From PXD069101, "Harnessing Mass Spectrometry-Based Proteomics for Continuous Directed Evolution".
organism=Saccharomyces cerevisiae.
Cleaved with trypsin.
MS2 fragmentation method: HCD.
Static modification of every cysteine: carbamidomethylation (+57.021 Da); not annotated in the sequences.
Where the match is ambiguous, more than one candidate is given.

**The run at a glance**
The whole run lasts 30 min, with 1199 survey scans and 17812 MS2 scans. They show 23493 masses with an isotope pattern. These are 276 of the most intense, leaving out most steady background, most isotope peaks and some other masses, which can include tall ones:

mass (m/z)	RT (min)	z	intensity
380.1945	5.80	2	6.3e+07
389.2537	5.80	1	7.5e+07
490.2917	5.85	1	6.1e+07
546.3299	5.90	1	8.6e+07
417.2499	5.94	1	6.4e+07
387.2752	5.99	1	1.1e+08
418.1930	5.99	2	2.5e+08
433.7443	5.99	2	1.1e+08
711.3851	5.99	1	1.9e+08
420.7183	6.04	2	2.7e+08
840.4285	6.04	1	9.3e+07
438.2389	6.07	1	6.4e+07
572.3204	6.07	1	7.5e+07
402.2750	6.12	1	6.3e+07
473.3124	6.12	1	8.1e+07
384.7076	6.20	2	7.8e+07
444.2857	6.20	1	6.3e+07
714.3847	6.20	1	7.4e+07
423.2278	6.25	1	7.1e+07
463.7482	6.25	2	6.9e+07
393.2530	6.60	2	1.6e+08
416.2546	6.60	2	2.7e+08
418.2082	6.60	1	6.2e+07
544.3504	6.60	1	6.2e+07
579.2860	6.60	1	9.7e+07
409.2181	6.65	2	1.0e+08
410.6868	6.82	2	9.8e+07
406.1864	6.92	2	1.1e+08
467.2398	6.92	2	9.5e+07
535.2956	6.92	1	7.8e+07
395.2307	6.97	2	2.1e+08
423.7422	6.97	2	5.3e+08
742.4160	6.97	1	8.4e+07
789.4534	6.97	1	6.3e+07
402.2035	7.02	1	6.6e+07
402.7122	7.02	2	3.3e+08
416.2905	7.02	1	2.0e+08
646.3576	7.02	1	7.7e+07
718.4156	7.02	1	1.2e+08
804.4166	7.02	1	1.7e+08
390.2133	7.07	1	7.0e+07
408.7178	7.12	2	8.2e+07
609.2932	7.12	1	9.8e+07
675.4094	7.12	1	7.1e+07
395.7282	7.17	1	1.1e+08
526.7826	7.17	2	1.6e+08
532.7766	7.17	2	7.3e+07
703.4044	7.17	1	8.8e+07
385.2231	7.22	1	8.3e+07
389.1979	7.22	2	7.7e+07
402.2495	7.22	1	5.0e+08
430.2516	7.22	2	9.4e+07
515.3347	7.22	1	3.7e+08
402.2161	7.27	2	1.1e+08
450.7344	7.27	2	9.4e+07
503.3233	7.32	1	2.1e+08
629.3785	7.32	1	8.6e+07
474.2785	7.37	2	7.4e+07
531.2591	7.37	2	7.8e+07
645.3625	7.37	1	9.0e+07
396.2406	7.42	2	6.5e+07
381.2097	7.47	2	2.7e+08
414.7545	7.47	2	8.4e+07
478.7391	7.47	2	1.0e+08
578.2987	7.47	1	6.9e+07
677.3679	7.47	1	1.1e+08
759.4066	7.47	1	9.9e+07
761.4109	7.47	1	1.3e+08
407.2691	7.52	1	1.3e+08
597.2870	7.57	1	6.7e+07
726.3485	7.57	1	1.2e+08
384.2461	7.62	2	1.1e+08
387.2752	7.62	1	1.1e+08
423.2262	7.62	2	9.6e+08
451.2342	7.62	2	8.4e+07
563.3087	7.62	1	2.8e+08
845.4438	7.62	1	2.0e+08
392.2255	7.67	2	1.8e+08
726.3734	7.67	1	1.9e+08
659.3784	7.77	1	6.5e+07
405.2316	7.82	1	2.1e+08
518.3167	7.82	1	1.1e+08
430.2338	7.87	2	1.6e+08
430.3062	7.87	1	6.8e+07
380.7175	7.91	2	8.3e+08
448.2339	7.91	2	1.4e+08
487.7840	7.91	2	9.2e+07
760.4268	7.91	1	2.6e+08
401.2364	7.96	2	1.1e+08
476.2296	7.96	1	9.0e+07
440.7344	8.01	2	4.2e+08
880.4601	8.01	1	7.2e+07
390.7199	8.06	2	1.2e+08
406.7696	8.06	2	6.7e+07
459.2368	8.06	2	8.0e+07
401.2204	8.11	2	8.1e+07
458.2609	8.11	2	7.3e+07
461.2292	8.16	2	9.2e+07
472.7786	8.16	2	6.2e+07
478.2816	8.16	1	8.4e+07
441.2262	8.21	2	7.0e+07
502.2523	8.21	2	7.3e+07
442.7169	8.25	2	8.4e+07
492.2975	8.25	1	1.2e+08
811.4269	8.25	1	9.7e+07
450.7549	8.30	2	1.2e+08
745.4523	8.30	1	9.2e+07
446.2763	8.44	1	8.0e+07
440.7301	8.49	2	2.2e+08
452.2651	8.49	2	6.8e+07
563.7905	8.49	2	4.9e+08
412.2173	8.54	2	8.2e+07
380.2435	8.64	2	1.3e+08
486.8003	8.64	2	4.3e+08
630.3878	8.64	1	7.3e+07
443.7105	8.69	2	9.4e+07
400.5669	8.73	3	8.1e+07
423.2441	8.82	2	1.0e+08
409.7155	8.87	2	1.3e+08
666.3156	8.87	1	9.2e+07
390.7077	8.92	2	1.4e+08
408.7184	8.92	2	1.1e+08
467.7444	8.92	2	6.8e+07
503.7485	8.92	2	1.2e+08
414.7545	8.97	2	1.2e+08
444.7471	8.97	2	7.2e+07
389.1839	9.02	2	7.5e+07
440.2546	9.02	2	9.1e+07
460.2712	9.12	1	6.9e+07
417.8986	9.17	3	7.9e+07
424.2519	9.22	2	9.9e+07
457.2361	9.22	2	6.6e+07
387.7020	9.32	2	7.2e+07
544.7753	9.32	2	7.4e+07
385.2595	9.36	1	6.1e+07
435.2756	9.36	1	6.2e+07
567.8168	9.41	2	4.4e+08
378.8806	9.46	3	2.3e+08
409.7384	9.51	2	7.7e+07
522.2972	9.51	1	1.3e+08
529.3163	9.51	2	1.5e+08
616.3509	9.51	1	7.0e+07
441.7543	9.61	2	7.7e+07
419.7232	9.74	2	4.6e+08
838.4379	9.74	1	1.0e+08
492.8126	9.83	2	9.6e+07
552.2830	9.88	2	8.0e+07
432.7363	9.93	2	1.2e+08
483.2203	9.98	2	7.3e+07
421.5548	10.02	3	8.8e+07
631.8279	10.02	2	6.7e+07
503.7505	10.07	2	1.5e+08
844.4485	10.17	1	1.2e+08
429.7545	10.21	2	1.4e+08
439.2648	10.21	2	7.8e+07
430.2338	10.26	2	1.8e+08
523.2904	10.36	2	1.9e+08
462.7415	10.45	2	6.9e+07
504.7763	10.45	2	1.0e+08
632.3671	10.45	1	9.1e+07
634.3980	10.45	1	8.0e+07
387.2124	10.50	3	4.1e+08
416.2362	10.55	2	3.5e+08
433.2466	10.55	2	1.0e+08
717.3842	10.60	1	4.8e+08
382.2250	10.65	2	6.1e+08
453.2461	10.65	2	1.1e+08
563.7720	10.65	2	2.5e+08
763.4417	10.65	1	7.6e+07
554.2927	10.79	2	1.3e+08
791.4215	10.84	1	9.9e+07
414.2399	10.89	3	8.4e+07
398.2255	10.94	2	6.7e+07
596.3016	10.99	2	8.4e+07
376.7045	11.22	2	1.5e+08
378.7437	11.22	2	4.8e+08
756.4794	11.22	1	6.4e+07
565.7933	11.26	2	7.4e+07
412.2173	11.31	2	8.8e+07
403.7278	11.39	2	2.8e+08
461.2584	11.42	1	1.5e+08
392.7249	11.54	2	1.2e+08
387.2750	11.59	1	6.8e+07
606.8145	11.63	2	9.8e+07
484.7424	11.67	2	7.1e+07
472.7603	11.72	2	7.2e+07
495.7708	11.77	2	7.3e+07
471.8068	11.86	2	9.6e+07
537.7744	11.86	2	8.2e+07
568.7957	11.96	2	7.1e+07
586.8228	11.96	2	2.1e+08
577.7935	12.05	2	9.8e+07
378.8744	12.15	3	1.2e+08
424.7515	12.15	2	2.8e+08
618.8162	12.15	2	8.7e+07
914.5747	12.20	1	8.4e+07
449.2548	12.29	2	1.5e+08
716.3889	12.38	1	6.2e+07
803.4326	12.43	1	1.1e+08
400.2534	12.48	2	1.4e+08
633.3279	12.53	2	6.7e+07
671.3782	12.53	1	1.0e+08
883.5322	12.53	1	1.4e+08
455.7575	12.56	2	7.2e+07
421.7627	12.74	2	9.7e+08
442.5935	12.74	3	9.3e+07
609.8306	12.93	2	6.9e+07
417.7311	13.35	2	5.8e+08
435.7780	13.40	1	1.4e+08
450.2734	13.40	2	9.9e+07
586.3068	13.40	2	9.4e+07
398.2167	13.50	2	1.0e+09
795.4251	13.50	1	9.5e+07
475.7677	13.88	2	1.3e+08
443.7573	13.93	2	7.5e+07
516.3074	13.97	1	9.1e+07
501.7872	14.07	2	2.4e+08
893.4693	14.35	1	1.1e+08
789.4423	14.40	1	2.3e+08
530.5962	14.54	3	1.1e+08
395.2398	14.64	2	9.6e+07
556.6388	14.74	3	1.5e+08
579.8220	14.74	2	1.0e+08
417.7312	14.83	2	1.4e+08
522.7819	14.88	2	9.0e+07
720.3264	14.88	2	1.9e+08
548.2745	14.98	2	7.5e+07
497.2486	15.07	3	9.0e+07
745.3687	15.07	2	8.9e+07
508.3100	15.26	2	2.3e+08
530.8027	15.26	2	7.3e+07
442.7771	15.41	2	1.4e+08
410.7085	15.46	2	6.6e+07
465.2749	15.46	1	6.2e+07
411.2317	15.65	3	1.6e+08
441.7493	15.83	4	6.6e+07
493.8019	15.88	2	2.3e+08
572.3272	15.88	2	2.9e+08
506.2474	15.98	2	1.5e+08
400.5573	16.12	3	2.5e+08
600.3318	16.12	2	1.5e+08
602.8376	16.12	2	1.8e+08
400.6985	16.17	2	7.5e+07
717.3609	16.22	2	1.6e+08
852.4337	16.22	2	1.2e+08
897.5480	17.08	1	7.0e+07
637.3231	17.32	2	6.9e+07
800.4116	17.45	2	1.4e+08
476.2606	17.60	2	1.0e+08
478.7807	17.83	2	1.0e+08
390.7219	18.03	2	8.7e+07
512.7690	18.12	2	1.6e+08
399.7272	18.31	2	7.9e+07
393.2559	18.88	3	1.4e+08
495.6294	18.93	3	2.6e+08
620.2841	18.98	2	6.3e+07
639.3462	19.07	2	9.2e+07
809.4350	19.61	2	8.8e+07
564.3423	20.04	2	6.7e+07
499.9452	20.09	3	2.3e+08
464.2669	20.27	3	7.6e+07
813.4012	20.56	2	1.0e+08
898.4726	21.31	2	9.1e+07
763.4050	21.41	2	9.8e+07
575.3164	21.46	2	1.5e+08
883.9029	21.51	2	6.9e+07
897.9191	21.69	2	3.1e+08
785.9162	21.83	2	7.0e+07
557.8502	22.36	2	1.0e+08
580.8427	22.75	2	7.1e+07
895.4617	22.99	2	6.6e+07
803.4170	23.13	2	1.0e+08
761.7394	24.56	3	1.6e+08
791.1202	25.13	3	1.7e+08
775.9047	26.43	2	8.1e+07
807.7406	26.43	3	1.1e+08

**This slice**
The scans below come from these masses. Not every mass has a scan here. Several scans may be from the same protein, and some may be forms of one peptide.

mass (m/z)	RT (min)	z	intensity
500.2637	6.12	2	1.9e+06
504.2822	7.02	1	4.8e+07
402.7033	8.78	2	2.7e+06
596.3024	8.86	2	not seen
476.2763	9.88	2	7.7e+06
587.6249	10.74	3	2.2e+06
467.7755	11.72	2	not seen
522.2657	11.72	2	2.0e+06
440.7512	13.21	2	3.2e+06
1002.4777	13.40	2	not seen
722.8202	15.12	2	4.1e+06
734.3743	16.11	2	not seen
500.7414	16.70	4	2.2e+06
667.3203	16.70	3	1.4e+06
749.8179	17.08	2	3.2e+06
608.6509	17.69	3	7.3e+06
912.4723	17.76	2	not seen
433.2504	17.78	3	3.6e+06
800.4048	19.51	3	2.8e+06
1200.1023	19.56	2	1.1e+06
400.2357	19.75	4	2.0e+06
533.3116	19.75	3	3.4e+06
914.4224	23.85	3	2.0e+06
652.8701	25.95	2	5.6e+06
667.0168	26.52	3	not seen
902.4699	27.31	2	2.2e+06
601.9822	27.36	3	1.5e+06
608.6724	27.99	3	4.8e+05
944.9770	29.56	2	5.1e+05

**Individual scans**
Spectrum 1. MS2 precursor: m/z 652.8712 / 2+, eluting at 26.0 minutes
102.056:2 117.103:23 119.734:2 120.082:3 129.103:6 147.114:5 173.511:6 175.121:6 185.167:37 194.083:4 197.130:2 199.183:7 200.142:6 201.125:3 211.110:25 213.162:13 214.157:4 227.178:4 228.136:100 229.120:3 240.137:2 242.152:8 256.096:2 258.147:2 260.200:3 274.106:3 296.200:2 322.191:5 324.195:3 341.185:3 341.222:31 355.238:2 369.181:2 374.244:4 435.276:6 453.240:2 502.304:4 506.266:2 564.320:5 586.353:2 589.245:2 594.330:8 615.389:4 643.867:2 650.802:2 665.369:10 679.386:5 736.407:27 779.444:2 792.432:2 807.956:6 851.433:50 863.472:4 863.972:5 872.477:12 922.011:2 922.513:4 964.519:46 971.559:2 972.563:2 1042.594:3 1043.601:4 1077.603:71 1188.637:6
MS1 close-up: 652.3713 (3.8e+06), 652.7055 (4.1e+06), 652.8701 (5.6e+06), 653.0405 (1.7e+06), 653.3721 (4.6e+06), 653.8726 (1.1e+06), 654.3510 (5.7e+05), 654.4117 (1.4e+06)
Shortlist:
1. VQLLDATEIFR (confidence 99%)
From: ER-derived vesicles protein ERV14 (ERV14, P53173)
Peak annotations: 102.056 imm E, 120.082 imm F, 175.121 y1, 199.183 int. LL-CO, 200.142 a2, 201.125 int. LD-CO, 211.110 b2-NH3, 214.157 int. QL-CO, 227.178 int. LL, 228.136 b2, 229.120 int. LD, 242.152 int. QL, 322.191 y2, 324.195 b3-NH3, 341.222 b3, 355.238 int. QLL, 435.276 y3, 564.320 y4, 594.330 y10-H2O++, 643.867 precursor-H2O++, 665.369 y5, 736.407 y6, 851.433 y7, 964.519 y8, 1077.603 y9, 1188.637 y10-NH3

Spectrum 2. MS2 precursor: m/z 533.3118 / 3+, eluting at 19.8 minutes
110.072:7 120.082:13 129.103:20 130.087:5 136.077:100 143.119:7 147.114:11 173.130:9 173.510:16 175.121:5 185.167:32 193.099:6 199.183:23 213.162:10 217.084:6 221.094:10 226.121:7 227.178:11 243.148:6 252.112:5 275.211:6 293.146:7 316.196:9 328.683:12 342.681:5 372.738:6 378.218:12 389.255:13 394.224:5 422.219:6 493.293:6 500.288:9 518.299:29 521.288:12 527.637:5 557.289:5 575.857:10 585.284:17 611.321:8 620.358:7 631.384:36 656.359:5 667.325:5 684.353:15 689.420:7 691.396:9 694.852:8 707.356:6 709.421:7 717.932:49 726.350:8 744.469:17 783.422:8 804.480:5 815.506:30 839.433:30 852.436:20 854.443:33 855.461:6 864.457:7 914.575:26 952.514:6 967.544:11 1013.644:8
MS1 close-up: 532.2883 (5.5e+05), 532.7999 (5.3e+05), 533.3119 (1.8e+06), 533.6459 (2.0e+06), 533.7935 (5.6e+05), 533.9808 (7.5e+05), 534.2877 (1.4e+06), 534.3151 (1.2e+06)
Shortlist:
1. YGLNHVVALIENKK (confidence 99%)
From: Large ribosomal subunit protein eL8A (RPL8A, P17076)
Peak annotations: 110.072 imm H, 129.103 y1-H2O, 130.087 y1-NH3, 136.077 imm Y, 147.114 y1, 193.099 a2, 199.183 int. LI-CO, 221.094 b2, 227.178 int. LI, 243.148 int. NK, 252.112 int. NH, 275.211 y2, 293.146 b5++, 316.196 y5++, 342.681 b6++, 372.738 y6++, 389.255 y3, 422.219 int. GLNH, 500.288 y4-H2O, 518.299 y4, 527.637 precursor-NH3+++, 557.289 a5, 575.857 y10++, 585.284 b5, 631.384 y5, 656.359 a6, 667.325 b6-NH3, 684.353 b6, 689.420 y12++, 709.421 y13-NH3++, 717.932 y13++, 744.469 y6, 783.422 b7, 815.506 y7, 914.575 y8, 967.544 b9, 1013.644 y9

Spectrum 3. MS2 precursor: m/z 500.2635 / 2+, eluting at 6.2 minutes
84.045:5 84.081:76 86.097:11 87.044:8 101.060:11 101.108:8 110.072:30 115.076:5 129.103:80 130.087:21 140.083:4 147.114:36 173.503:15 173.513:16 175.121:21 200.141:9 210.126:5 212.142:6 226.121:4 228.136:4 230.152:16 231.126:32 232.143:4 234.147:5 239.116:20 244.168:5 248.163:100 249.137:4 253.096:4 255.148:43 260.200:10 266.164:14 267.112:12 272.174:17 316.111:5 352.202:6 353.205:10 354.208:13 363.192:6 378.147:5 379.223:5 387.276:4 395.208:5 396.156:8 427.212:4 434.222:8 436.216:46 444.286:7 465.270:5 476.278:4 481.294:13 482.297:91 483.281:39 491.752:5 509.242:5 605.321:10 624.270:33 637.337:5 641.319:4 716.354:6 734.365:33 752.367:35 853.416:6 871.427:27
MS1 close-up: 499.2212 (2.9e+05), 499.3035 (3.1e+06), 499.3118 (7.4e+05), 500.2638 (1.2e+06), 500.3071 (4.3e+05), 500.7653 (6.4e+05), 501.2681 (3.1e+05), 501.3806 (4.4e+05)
Shortlist:
1. KHEEIDTK (confidence 99%)
From: Small ribosomal subunit protein eS10A (RPS10A, Q08745) (or a close relative)
Peak annotations: 84.045 imm E-H2O, 84.081 imm K-NH3, 86.097 imm L/I, 101.108 a1, 110.072 imm H, 129.103 y1-H2O, 130.087 y1-NH3, 147.114 y1, 230.152 y2-H2O, 248.163 y2, 249.137 b2-NH3, 266.164 b2, 363.192 y3, 378.147 int. HEE-H2O, 395.208 b3, 396.156 int. HEE, 427.212 b7++, 436.216 y7++, 476.278 y4, 491.752 precursor-NH3++, 509.242 int. HEEI, 605.321 y5, 637.337 b5, 716.354 y6-H2O, 734.365 y6, 752.367 b6, 853.416 b7, 871.427 y7

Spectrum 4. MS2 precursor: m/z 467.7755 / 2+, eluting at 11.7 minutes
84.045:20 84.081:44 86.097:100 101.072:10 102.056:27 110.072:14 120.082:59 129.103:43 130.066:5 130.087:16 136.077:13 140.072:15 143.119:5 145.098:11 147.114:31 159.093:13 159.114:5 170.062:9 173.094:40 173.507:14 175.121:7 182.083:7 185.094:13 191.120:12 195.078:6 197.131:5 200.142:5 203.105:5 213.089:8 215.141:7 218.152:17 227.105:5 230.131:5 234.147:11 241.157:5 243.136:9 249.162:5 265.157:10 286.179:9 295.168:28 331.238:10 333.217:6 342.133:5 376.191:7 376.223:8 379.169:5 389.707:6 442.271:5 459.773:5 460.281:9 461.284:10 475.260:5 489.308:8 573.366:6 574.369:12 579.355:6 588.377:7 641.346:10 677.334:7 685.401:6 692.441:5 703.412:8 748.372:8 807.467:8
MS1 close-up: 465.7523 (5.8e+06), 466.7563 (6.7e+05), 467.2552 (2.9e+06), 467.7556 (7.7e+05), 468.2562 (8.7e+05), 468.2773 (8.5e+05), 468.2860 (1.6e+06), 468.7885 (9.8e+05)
Shortlist:
1. FAQVIGATK (confidence 99%)
From: Xylulose kinase (XKS1, P42826)
Peak annotations: 84.045 imm Q-NH3, 84.081 imm K-NH3, 86.097 imm L/I, 101.072 imm Q, 120.082 imm F, 129.103 y1-H2O, 130.087 y1-NH3, 147.114 y1, 191.120 a2, 286.179 y6-NH3++, 376.223 y4, 489.308 y5, 588.377 y6

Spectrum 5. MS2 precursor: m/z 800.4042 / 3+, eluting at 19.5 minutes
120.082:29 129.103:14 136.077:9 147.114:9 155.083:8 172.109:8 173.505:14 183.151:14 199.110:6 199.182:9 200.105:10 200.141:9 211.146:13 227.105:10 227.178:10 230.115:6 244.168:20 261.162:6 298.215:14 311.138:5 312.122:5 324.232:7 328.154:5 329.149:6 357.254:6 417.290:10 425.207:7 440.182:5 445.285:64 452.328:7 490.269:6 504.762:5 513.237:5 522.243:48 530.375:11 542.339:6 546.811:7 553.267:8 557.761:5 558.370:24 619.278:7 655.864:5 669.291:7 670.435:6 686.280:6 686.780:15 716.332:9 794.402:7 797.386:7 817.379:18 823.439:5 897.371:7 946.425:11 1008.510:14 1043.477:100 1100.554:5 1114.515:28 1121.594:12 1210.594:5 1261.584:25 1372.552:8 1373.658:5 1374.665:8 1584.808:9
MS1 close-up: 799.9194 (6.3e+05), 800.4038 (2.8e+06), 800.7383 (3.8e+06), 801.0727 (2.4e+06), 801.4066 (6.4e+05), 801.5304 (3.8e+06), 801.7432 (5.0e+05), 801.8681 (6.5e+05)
Shortlist:
1. QAEETQKPIIFAPETYQYDK (confidence 99%)
From: Pyridoxamine 5'-phosphate oxidase (PDX3, P38075)
Peak annotations: 120.082 imm F, 129.103 y1-H2O, 136.077 imm Y, 147.114 y1, 172.109 a2, 183.151 int. PI-CO, 199.110 int. PE-CO, 199.182 int. II-CO, 200.105 b2, 211.146 int. PI, 227.105 int. PE, 227.178 int. II, 230.115 int. TQ, 261.162 int. IF, 311.138 b3-H2O, 312.122 b3-NH3, 324.232 int. PII, 328.154 int. PET, 329.149 b3, 425.207 y3, 440.182 b4-H2O, 445.285 int. IIFA, 452.328 int. KPII, 504.762 b9-NH3++, 513.237 y8-H2O++, 522.243 y8++, 542.339 int. PIIFA, 553.267 y4, 557.761 y9++, 619.278 int. PETYQ, 669.291 b6-H2O, 716.332 y5, 794.402 precursor-H2O+++, 797.386 b7-H2O, 817.379 y6, 946.425 y7, 1008.510 b9-NH3, 1043.477 y8, 1100.554 y18++, 1114.515 y9, 1121.594 b10-NH3, 1261.584 y10, 1374.665 y11, 1584.808 y13

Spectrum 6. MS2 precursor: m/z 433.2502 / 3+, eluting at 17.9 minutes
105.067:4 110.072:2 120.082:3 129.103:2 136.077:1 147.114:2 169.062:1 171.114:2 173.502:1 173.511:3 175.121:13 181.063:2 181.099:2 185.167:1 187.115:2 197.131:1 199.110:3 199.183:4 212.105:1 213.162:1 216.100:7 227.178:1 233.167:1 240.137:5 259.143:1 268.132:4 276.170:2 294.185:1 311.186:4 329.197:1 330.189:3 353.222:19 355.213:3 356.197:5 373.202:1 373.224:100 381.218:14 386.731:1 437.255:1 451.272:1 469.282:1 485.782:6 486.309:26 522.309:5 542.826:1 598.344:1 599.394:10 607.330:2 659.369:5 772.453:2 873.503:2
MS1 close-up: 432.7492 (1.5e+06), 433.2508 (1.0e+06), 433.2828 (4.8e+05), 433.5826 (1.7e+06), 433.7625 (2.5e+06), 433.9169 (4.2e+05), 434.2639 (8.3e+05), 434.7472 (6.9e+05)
Shortlist:
1. VPLDLTAARN(deam)AR (confidence 50%)
2. something else (confidence 50%)
From: La protein homolog (LHP1, P33399), if the peptide is right
Peak annotations: 175.121 y1, 181.099 y3++, 197.131 b2, 330.189 y6++, 437.255 y8++, 469.282 b9++, 659.369 y6, 873.503 y8

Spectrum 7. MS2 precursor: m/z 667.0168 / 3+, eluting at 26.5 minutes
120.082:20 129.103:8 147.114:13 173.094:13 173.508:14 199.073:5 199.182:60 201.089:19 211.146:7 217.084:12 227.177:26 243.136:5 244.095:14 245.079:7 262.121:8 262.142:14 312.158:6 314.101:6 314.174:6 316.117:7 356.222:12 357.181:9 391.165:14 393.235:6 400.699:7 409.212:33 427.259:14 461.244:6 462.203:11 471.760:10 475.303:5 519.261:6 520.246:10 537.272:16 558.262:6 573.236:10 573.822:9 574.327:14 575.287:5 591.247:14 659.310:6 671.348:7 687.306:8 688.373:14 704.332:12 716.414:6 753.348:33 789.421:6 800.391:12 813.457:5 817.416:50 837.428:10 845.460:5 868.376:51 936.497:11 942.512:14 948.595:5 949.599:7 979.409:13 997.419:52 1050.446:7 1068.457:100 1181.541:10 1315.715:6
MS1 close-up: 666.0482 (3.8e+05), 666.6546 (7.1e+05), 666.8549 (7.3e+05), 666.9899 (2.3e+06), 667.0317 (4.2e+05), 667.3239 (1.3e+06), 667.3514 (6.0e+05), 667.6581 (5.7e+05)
Shortlist:
1. DEPDVKPYLPEEILWR (confidence 80%)
2. something else (confidence 20%)
From: Asparagine synthetase [glutamine-hydrolyzing] 2 (ASN2, P49090), if the peptide is right
Peak annotations: 217.084 a2, 245.079 b2, 471.760 y7++, 716.414 y5, 845.460 y6, 942.512 y7, 1315.715 y10

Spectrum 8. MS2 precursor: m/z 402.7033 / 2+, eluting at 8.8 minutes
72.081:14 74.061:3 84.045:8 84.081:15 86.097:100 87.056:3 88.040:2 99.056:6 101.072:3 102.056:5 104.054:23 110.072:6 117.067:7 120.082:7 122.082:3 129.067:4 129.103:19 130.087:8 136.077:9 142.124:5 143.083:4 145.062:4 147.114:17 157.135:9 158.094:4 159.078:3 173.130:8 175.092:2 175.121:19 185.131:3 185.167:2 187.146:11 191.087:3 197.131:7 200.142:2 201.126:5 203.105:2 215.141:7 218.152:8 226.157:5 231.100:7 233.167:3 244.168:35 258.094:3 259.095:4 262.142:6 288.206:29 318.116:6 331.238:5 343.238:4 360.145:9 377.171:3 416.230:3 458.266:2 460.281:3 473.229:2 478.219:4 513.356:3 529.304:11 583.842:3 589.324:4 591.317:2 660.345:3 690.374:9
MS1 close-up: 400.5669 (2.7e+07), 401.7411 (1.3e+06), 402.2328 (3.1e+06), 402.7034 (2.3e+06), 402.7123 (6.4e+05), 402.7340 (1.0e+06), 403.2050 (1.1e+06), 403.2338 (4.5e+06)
Shortlist:
1. GSMADVPK (confidence 99%)
From: Hexokinase-2 (HXK2, P04807) (or a close relative)
Peak annotations: 72.081 imm V, 84.081 imm K-NH3, 88.040 imm D, 104.054 imm M, 117.067 a2, 129.103 y1-H2O, 130.087 y1-NH3, 145.062 b2, 147.114 y1, 226.157 y2-H2O, 244.168 y2, 258.094 b3-H2O, 318.116 int. MAD, 343.238 y3, 458.266 y4, 529.304 y5, 660.345 y6

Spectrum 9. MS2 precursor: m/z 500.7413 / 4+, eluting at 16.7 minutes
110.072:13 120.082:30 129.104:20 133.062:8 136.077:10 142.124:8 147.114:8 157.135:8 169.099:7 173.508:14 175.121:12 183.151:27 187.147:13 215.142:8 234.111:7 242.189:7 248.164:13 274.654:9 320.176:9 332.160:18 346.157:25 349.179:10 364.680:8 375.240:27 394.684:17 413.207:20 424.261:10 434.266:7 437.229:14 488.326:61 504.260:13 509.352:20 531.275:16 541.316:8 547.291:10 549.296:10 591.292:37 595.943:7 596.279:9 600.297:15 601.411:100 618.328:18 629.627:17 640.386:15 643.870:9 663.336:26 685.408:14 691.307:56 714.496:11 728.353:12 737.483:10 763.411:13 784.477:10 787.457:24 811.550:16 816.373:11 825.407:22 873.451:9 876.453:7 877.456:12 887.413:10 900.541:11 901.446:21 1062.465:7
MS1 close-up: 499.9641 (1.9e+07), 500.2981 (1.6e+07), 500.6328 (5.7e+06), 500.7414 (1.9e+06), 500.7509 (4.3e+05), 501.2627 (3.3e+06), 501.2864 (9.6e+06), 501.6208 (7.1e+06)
Shortlist:
1. LTDDGHLEFFPHSSANGR (confidence 90%)
From: Eukaryotic translation initiation factor 4E (CDC33, P07260)
Peak annotations: 110.072 imm H, 120.082 imm F, 175.121 y1, 187.147 a2, 215.142 b2, 364.680 y7++, 413.207 y8++, 504.260 y5, 591.292 y6, 595.943 y16+++, 596.279 y16+++ 13C, 629.627 y17+++, 728.353 y7, 825.407 y8

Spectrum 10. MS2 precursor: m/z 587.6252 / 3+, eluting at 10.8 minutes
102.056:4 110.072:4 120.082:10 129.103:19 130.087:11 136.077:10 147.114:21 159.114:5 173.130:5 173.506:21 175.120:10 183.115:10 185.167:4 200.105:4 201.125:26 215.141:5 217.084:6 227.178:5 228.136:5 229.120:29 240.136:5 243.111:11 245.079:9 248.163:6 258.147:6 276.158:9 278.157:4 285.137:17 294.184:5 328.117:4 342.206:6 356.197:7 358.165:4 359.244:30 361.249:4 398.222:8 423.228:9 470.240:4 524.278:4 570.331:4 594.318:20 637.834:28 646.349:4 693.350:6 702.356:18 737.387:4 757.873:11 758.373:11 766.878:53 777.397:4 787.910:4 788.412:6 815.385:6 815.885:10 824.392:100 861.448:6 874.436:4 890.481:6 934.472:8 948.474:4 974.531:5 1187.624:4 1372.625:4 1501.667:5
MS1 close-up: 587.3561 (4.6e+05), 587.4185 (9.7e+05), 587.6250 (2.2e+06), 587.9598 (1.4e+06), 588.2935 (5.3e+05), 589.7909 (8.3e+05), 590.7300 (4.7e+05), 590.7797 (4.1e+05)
Shortlist:
1. IDEESPRPGQQTFEK (confidence 99%)
From: Hexokinase-2 (HXK2, P04807)
Peak annotations: 102.056 imm E, 120.082 imm F, 129.103 y1-H2O, 130.087 y1-NH3, 147.114 y1, 201.125 a2, 217.084 int. ES, 229.120 b2, 245.079 int. DE, 258.147 y2-H2O, 276.158 y2, 358.165 b3, 423.228 y3, 470.240 int. ESPR, 524.278 y4, 594.318 y10++, 637.834 y11++, 693.350 y12-H2O++, 702.356 y12++, 757.873 y13-H2O++, 758.373 y13-H2O++ 13C, 766.878 y13++, 815.385 y14-H2O++, 815.885 y14-NH3++, 824.392 y14++, 934.472 y8, 1187.624 y10

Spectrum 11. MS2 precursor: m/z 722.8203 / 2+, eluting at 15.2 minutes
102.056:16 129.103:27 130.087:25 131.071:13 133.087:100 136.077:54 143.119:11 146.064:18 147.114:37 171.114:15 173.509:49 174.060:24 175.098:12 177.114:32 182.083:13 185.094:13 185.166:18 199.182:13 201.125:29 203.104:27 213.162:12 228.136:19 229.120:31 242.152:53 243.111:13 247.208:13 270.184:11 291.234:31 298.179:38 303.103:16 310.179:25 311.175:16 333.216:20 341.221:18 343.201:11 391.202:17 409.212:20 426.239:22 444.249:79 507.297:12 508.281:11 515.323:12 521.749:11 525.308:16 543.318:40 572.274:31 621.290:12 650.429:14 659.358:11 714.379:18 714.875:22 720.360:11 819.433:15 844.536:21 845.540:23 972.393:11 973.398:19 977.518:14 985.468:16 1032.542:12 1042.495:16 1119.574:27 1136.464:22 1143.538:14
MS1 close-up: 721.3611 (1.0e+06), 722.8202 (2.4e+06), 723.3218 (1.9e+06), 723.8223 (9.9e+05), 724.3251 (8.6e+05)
Shortlist:
1. (ac)-METGPHYNYYK (confidence 90%)
From: Arginase (CAR1, P00812)
Peak annotations: 102.056 imm E, 129.103 y1-H2O, 130.087 y1-NH3, 136.077 imm Y, 146.064 a1, 147.114 y1, 174.060 b1, 303.103 b2, 310.179 y2, 972.393 b8

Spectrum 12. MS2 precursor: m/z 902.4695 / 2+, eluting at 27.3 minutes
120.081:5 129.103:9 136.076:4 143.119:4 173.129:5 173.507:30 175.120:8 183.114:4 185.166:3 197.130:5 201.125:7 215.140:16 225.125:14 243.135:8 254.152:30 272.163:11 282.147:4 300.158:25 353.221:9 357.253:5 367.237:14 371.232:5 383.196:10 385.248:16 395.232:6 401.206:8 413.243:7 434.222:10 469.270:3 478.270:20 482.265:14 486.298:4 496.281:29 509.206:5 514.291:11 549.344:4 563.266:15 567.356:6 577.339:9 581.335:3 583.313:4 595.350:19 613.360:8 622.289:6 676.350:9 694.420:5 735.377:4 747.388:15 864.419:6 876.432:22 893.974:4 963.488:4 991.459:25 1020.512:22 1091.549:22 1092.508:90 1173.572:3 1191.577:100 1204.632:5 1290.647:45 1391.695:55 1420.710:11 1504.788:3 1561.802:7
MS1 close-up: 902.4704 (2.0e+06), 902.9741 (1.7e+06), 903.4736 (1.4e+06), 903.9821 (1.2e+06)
Shortlist:
1. ELGLTVVTDEAIEQMR (confidence 99%)
From: Adenylosuccinate lyase (ADE13, Q05911)
Peak annotations: 173.129 int. TV-CO, 175.120 y1, 183.114 int. TV-H2O, 201.125 int. TV, 215.140 a2, 225.125 b2-H2O, 243.135 b2, 272.163 a3, 282.147 b3-H2O, 300.158 b3, 371.232 int. GLTV, 385.248 a4, 395.232 b4-H2O, 413.243 b4, 434.222 y3, 486.298 a5, 496.281 b5-H2O, 514.291 b5, 563.266 y4, 595.350 b6-H2O, 613.360 b6, 676.350 y5, 694.420 b7-H2O, 747.388 y6, 876.432 y7, 991.459 y8, 1092.508 y9, 1173.572 y10-H2O, 1191.577 y10, 1290.647 y11, 1391.695 y12, 1504.788 y13, 1561.802 y14

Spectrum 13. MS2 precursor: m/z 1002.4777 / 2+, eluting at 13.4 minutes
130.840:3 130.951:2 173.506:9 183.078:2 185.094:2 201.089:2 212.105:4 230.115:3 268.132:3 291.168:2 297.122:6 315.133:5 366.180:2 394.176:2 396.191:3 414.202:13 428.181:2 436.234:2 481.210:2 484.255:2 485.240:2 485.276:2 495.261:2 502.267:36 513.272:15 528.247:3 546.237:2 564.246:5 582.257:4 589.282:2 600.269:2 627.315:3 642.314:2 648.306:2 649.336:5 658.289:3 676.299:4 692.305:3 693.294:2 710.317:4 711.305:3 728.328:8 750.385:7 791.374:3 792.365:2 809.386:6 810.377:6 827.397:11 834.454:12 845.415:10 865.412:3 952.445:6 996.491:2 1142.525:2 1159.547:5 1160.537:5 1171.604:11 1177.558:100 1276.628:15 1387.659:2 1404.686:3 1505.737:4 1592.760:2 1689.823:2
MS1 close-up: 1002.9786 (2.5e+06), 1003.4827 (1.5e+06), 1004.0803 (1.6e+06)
Shortlist:
1. EANPSTQVPQSDTFPNGSK (confidence 99%)
From: External NADH-ubiquinone oxidoreductase 1, mitochondrial (NDE1, P40215)
Peak annotations: 183.078 b2-H2O, 185.094 int. PS, 201.089 b2, 212.105 int. NP, 230.115 int. TQ, 291.168 y3, 297.122 b3-H2O, 315.133 b3, 394.176 b4-H2O, 414.202 int. PSTQ, 428.181 int. PQSD, 481.210 b5-H2O, 484.255 y5-H2O, 485.240 y5-NH3, 502.267 y5, 513.272 int. PSTQV, 582.257 b6-H2O, 589.282 y11++, 600.269 b6, 649.336 y6, 676.299 int. PQSDTF, 710.317 b7-H2O, 711.305 b7-NH3, 728.328 b7, 750.385 y7, 809.386 b8-H2O, 810.377 b8-NH3, 827.397 b8, 845.415 y16++, 865.412 y8, 952.445 y9, 1159.547 y11-H2O, 1160.537 y11-NH3, 1177.558 y11, 1276.628 y12, 1387.659 y13-NH3, 1404.686 y13, 1505.737 y14, 1592.760 y15, 1689.823 y16

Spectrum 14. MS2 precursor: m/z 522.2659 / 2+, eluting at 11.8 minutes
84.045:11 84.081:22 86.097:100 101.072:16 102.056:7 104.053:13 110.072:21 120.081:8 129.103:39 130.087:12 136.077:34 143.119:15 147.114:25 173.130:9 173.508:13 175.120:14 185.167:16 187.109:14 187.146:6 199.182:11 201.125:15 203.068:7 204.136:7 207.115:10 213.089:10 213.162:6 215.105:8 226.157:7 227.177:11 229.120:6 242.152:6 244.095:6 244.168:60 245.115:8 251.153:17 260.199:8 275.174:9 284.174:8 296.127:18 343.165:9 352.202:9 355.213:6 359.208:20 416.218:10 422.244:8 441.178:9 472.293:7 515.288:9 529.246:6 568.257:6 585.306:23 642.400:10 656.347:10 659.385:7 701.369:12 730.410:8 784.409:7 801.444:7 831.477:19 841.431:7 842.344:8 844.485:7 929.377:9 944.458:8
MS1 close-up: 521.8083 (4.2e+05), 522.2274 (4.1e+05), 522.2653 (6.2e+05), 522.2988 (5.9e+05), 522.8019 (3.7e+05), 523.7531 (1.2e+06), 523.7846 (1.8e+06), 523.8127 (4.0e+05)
Shortlist:
1. VDQWVGDPK (confidence 99%)
From: Choline kinase (CKI1, P20485)
Peak annotations: 84.045 imm Q-NH3, 84.081 imm K-NH3, 101.072 imm Q, 129.103 y1-H2O, 130.087 y1-NH3, 147.114 y1, 187.109 a2, 215.105 b2, 226.157 y2-H2O, 244.168 y2, 343.165 b3, 416.218 y4, 515.288 y5, 529.246 b4, 701.369 y6, 944.458 y8

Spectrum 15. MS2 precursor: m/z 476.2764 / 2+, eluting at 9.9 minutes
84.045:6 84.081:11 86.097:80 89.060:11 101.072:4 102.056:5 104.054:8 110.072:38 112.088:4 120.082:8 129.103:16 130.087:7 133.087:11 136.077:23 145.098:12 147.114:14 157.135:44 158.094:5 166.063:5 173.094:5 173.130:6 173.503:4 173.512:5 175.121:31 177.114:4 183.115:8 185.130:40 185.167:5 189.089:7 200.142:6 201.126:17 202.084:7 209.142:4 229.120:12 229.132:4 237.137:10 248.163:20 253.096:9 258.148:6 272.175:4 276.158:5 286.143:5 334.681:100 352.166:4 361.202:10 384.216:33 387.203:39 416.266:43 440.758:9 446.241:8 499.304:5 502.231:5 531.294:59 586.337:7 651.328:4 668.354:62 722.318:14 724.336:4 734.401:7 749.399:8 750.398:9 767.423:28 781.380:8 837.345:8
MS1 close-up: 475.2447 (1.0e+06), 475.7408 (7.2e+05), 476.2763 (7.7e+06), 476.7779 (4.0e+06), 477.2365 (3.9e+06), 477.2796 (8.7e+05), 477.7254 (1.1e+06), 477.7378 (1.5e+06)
Shortlist:
1. ALVHDGLAR (confidence 99%)
From: Small ribosomal subunit protein eS12 (RPS12, P48589)
Peak annotations: 86.097 imm L/I, 110.072 imm H, 112.088 imm R-NH3, 157.135 a2, 158.094 y1-NH3, 175.121 y1, 185.130 b2, 209.142 int. VH-CO, 229.132 y2-NH3, 237.137 int. VH, 253.096 int. HD, 286.143 int. DGL, 334.681 y6++, 352.166 int. VHD, 384.216 y7++, 416.266 y4, 440.758 y8++, 531.294 y5, 651.328 y6-NH3, 668.354 y6, 750.398 y7-NH3, 767.423 y7

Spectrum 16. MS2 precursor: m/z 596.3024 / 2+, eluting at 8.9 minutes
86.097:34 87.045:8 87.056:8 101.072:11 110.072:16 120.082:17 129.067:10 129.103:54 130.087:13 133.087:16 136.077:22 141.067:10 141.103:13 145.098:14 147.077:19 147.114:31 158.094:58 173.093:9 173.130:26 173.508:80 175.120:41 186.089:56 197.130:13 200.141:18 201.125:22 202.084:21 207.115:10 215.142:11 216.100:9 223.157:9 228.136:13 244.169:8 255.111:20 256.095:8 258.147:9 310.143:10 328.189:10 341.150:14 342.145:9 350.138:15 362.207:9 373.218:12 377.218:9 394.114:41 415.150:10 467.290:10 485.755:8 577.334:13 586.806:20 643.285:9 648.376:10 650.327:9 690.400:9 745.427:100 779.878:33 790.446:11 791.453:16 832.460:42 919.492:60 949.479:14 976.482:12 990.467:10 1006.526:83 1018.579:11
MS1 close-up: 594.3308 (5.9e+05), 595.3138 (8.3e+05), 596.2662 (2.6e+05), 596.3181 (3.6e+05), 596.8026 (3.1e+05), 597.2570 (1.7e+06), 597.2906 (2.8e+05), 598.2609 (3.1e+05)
Shortlist:
1. NASSSPASITTR (confidence 90%)
From: Ribosome biogenesis protein ALB1 (ALB1, P47019)
Peak annotations: 86.097 imm L/I, 87.056 a1, 158.094 a2, 173.130 int. SI-CO, 175.120 y1, 186.089 b2, 197.130 int. IT-H2O, 201.125 int. SI, 215.142 int. IT, 255.111 b3-H2O, 256.095 b3-NH3, 342.145 b4-H2O, 373.218 y7++, 377.218 y3, 577.334 y5, 648.376 y6, 745.427 y7, 832.460 y8, 919.492 y9, 1006.526 y10

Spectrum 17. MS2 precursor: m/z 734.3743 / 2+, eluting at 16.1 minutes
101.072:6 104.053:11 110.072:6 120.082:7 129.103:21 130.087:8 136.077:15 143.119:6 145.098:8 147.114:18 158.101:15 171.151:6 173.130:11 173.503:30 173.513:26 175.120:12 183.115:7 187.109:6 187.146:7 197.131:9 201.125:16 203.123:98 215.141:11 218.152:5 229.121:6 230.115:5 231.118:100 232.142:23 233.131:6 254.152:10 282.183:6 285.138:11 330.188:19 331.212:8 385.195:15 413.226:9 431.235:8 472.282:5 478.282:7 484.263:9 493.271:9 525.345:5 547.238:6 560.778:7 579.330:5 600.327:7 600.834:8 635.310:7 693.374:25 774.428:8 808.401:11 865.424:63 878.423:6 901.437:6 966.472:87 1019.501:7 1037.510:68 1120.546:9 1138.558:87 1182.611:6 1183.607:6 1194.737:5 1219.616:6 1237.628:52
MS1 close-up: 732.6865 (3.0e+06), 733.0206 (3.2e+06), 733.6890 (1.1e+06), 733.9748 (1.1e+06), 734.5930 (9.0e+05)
Shortlist:
1. MVVTATGDNTFVGR (confidence 99%)
From: Plasma membrane ATPase 1 (PMA1, P05030) (or a close relative)
Peak annotations: 104.053 imm M, 120.082 imm F, 173.130 int. VT-CO, 175.120 y1, 183.115 int. VT-H2O, 201.125 int. VT, 203.123 a2, 230.115 int. ATG, 231.118 b2, 232.142 y2, 330.188 b3, 331.212 y3, 413.226 b4-H2O, 431.235 b4, 478.282 y4, 484.263 b5-H2O, 560.778 y11-H2O++, 579.330 y5, 693.374 y6, 808.401 y7, 865.424 y8, 966.472 y9, 1019.501 y10-H2O, 1037.510 y10, 1120.546 y11-H2O, 1138.558 y11, 1219.616 y12-H2O, 1237.628 y12

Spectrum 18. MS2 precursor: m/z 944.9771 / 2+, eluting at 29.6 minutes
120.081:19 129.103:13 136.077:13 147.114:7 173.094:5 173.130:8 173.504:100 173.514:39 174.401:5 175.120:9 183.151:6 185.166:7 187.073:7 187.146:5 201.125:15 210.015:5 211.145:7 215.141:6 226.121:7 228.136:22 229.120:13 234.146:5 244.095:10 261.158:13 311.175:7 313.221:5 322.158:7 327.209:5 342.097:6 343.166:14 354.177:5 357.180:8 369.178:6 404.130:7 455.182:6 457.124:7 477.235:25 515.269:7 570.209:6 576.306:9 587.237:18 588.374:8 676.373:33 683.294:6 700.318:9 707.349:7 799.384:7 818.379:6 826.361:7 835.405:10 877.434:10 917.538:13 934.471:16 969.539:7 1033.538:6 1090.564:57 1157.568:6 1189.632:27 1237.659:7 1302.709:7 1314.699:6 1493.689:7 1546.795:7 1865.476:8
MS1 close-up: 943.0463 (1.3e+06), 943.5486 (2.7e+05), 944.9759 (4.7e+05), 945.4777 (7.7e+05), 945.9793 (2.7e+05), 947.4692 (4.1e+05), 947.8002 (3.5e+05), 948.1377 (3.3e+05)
Shortlist:
1. LNEDDLVGVVQMVTDNK (confidence 99%)
From: Transcription initiation factor TFIID subunit 14 (TAF14, P35189)
Peak annotations: 129.103 y1-H2O, 147.114 y1, 228.136 b2, 261.158 y2, 357.180 b3, 455.182 b4-NH3, 477.235 y4, 570.209 b5-NH3, 576.306 y5, 587.237 b5, 683.294 b6-NH3, 700.318 b6, 707.349 y6, 799.384 b7, 818.379 y7-NH3, 835.405 y7, 934.471 y8, 1033.538 y9, 1090.564 y10, 1189.632 y11, 1302.709 y12

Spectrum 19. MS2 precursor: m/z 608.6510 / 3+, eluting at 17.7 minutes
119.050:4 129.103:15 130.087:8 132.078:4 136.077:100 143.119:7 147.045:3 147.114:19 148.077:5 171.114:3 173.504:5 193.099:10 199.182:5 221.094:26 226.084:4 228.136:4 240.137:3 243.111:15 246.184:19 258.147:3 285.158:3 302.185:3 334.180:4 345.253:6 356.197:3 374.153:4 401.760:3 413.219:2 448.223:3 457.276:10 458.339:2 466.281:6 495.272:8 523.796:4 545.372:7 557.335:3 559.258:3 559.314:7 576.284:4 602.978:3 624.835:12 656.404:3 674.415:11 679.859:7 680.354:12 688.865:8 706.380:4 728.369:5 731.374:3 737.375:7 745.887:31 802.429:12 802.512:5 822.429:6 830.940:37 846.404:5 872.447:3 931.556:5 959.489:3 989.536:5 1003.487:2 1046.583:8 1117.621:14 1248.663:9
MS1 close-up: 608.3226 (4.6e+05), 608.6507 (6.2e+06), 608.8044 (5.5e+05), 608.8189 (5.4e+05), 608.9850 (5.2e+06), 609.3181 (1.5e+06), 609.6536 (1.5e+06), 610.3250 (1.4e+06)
Shortlist:
1. YGLNQMADEKESLVVK (confidence 99%)
From: Plasma membrane ATPase 1 (PMA1, P05030)
Peak annotations: 129.103 y1-H2O, 130.087 y1-NH3, 136.077 imm Y, 143.119 int. GL-CO, 147.114 y1, 171.114 int. GL, 193.099 a2, 221.094 b2, 228.136 int. LN, 240.137 int. EK-H2O, 243.111 int. NQ, 246.184 y2, 258.147 int. EK, 285.158 int. GLN, 334.180 b3, 345.253 y3, 356.197 int. LNQ, 374.153 int. NQM, 401.760 y7++, 413.219 int. GLNQ, 448.223 b4, 457.276 y8-H2O++, 458.339 y4, 466.281 y8++, 523.796 y9++, 545.372 y5, 559.258 b5-NH3, 559.314 y10++, 576.284 b5, 602.978 precursor-NH3+++, 624.835 y11++, 656.404 y6-H2O, 674.415 y6, 679.859 y12-H2O++, 680.354 y12-NH3++, 688.865 y12++, 737.375 y13-NH3++, 745.887 y13++, 802.429 y14++, 802.512 y7, 822.429 y15-NH3++, 830.940 y15++, 931.556 y8, 1046.583 y9, 1117.621 y10, 1248.663 y11

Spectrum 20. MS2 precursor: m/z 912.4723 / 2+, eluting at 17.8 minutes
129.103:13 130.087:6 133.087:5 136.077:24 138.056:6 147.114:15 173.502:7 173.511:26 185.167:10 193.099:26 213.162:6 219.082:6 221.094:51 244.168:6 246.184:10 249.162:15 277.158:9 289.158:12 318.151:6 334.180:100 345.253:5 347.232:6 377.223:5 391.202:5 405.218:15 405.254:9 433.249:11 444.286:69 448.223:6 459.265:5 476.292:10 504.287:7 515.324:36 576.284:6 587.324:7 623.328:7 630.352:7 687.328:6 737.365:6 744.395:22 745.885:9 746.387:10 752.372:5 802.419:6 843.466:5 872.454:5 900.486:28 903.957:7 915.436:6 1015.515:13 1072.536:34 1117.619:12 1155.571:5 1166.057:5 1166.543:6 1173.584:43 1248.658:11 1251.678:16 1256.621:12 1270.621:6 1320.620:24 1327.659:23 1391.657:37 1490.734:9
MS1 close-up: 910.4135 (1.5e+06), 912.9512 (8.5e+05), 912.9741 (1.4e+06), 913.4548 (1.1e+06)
The same neutral mass as scan 19, in a different charge state and at about the same time. The peaks in common include scan 19's b4, b5, y1, y2, y3, y10, y11 and y13++.
Shortlist:
1. YGLNQMADEKESLVVK (confidence 99%)
From: Plasma membrane ATPase 1 (PMA1, P05030)
Peak annotations: 129.103 y1-H2O, 130.087 y1-NH3, 136.077 imm Y, 147.114 y1, 193.099 a2, 221.094 b2, 246.184 y2, 334.180 b3, 345.253 y3, 448.223 b4, 576.284 b5, 745.885 y13++, 746.387 y13++ 13C, 903.957 precursor-NH3++, 1117.619 y10, 1248.658 y11

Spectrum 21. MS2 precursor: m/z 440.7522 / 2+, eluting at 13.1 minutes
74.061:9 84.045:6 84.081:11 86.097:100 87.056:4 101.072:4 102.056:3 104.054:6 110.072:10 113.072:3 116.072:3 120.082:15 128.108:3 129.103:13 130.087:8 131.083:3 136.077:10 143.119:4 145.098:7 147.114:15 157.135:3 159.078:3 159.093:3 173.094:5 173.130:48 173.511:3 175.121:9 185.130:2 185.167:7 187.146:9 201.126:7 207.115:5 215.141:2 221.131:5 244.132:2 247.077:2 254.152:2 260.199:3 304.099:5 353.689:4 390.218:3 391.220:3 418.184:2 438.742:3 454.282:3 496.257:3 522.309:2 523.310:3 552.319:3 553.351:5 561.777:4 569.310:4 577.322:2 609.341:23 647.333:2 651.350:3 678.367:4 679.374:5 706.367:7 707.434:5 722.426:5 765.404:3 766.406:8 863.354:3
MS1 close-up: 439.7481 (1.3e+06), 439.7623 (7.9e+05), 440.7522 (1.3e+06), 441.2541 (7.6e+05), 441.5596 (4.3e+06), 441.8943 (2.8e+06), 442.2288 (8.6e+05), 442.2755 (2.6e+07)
Shortlist:
1. SALYSALR (confidence 55%)
2. GTIGITYR (confidence 10%)
3. something else (confidence 35%)
The fragments do not clearly separate these candidates.
From: Lipid droplet phospholipase 1 (LPL1, Q08448), if the peptide is right
Peak annotations (best match): 86.097 imm L/I, 131.083 a2, 136.077 imm Y, 159.078 b2, 175.121 y1, 254.152 b3-H2O, 609.341 y5, 722.426 y6

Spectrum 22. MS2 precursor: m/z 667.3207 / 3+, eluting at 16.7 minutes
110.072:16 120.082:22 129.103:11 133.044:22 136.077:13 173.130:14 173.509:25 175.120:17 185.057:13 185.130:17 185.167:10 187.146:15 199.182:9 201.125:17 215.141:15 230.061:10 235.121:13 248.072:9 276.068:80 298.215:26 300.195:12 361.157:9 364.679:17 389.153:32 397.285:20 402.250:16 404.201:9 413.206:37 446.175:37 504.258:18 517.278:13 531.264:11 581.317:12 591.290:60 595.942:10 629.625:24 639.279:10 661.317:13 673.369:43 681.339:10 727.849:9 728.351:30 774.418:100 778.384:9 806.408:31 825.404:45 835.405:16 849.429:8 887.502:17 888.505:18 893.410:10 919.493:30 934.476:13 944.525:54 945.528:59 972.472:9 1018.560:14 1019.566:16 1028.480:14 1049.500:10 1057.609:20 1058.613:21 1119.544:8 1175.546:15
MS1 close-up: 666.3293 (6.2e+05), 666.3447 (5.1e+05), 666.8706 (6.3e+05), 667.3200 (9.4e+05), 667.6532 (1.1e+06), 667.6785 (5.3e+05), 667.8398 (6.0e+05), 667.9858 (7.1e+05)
Same neutral mass as scan 9, in a different charge state and at about the same time. Recurring here: scan 9's y5, y6, y7, y7++, y8, y8++, y16+++ and y17+++.
Shortlist:
1. LTDDGHLEFFPHSSANGR (confidence 99%)
From: Eukaryotic translation initiation factor 4E (CDC33, P07260)
Peak annotations: 110.072 imm H, 120.082 imm F, 175.120 y1, 187.146 a2, 215.141 b2, 364.679 y7++, 404.201 y8-H2O++, 413.206 y8++, 504.258 y5, 591.290 y6, 595.942 y16+++, 629.625 y17+++, 639.279 b6, 661.317 precursor-H2O+++, 681.339 y12++, 728.351 y7, 778.384 y14++, 825.404 y8, 893.410 y16++, 972.472 y9, 1028.480 b9, 1119.544 y10, 1175.546 b10

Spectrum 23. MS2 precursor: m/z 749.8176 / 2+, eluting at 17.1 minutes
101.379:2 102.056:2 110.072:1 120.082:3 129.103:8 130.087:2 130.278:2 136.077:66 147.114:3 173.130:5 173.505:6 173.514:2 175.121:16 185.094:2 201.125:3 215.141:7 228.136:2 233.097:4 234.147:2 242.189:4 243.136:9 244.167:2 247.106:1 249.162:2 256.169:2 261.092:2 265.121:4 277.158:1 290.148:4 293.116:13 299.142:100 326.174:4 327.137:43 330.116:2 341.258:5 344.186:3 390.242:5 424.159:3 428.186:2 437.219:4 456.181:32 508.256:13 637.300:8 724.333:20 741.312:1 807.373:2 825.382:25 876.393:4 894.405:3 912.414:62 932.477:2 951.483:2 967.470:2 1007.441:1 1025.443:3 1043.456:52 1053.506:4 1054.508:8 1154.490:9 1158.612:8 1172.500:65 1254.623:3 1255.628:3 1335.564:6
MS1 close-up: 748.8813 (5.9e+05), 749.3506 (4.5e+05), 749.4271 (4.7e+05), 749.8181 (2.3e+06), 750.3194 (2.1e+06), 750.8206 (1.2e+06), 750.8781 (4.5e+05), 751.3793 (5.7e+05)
Shortlist:
1. YYEMSTSEAFDR (confidence 99%)
From: Plasma membrane ATPase 1 (PMA1, P05030)
Peak annotations: 102.056 imm E, 120.082 imm F, 136.077 imm Y, 175.121 y1, 233.097 int. EM-CO, 261.092 int. EM, 265.121 int. YE-CO, 290.148 y2, 293.116 int. YE, 299.142 a2, 327.137 b2, 424.159 int. YEM, 428.186 a3, 437.219 y3, 456.181 b3, 508.256 y4, 637.300 y5, 724.333 y6, 741.312 precursor-NH3++, 807.373 y7-H2O, 825.382 y7, 894.405 y8-H2O, 912.414 y8, 1025.443 y9-H2O, 1043.456 y9, 1154.490 y10-H2O, 1172.500 y10, 1335.564 y11

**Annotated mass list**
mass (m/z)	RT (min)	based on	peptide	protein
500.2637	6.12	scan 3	KHEEIDTK	RPS10A (or a close relative)
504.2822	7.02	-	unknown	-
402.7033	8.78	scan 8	GSMADVPK	HXK2 (or a close relative)
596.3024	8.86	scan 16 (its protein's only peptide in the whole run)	NASSSPASITTR	ALB1 (rests on one peptide)
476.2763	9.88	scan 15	ALVHDGLAR	RPS12
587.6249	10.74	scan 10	IDEESPRPGQQTFEK	HXK2
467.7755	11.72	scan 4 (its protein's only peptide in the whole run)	FAQVIGATK	XKS1 (rests on one peptide)
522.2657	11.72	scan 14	VDQWVGDPK	CKI1
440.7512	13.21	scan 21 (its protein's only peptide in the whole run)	SALYSALR (uncertain)	LPL1, if the peptide is right (rests on one peptide)
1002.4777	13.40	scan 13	EANPSTQVPQSDTFPNGSK	NDE1
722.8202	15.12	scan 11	(ac)-METGPHYNYYK	CAR1
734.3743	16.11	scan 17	MVVTATGDNTFVGR	PMA1 (or a close relative)
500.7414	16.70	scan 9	LTDDGHLEFFPHSSANGR	CDC33
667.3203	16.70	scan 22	LTDDGHLEFFPHSSANGR	CDC33
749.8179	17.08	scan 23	YYEMSTSEAFDR	PMA1
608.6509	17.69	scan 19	YGLNQMADEKESLVVK	PMA1
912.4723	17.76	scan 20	YGLNQMADEKESLVVK	PMA1
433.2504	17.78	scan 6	VPLDLTAARN(deam)AR (uncertain)	LHP1, if the peptide is right
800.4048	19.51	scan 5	QAEETQKPIIFAPETYQYDK	PDX3
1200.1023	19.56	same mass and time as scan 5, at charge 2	QAEETQKPIIFAPETYQYDK	PDX3
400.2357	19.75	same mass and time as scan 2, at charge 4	YGLNHVVALIENKK	RPL8A
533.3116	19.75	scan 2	YGLNHVVALIENKK	RPL8A
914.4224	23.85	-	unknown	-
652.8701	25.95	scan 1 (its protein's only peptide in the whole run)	VQLLDATEIFR	ERV14 (rests on one peptide)
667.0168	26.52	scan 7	DEPDVKPYLPEEILWR (uncertain)	ASN2, if the peptide is right
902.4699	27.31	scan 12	ELGLTVVTDEAIEQMR	ADE13
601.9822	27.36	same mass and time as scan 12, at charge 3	ELGLTVVTDEAIEQMR	ADE13
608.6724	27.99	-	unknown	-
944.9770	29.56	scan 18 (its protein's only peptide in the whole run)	LNEDDLVGVVQMVTDNK	TAF14 (rests on one peptide)

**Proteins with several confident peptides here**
- Scans 8 and 10: 2 peptides of Hexokinase-2 (HXK2, P04807). These scans cover residues 14-21 and 289-303 of its 486 residues. 1 of the peptides could also come from a close relative.
- Scans 17, 19, 20 and 23: 3 peptides of Plasma membrane ATPase 1 (PMA1, P05030). These scans cover residues 100-115, 258-271 and 873-884 of its 918 residues. 1 of the peptides could also come from a close relative.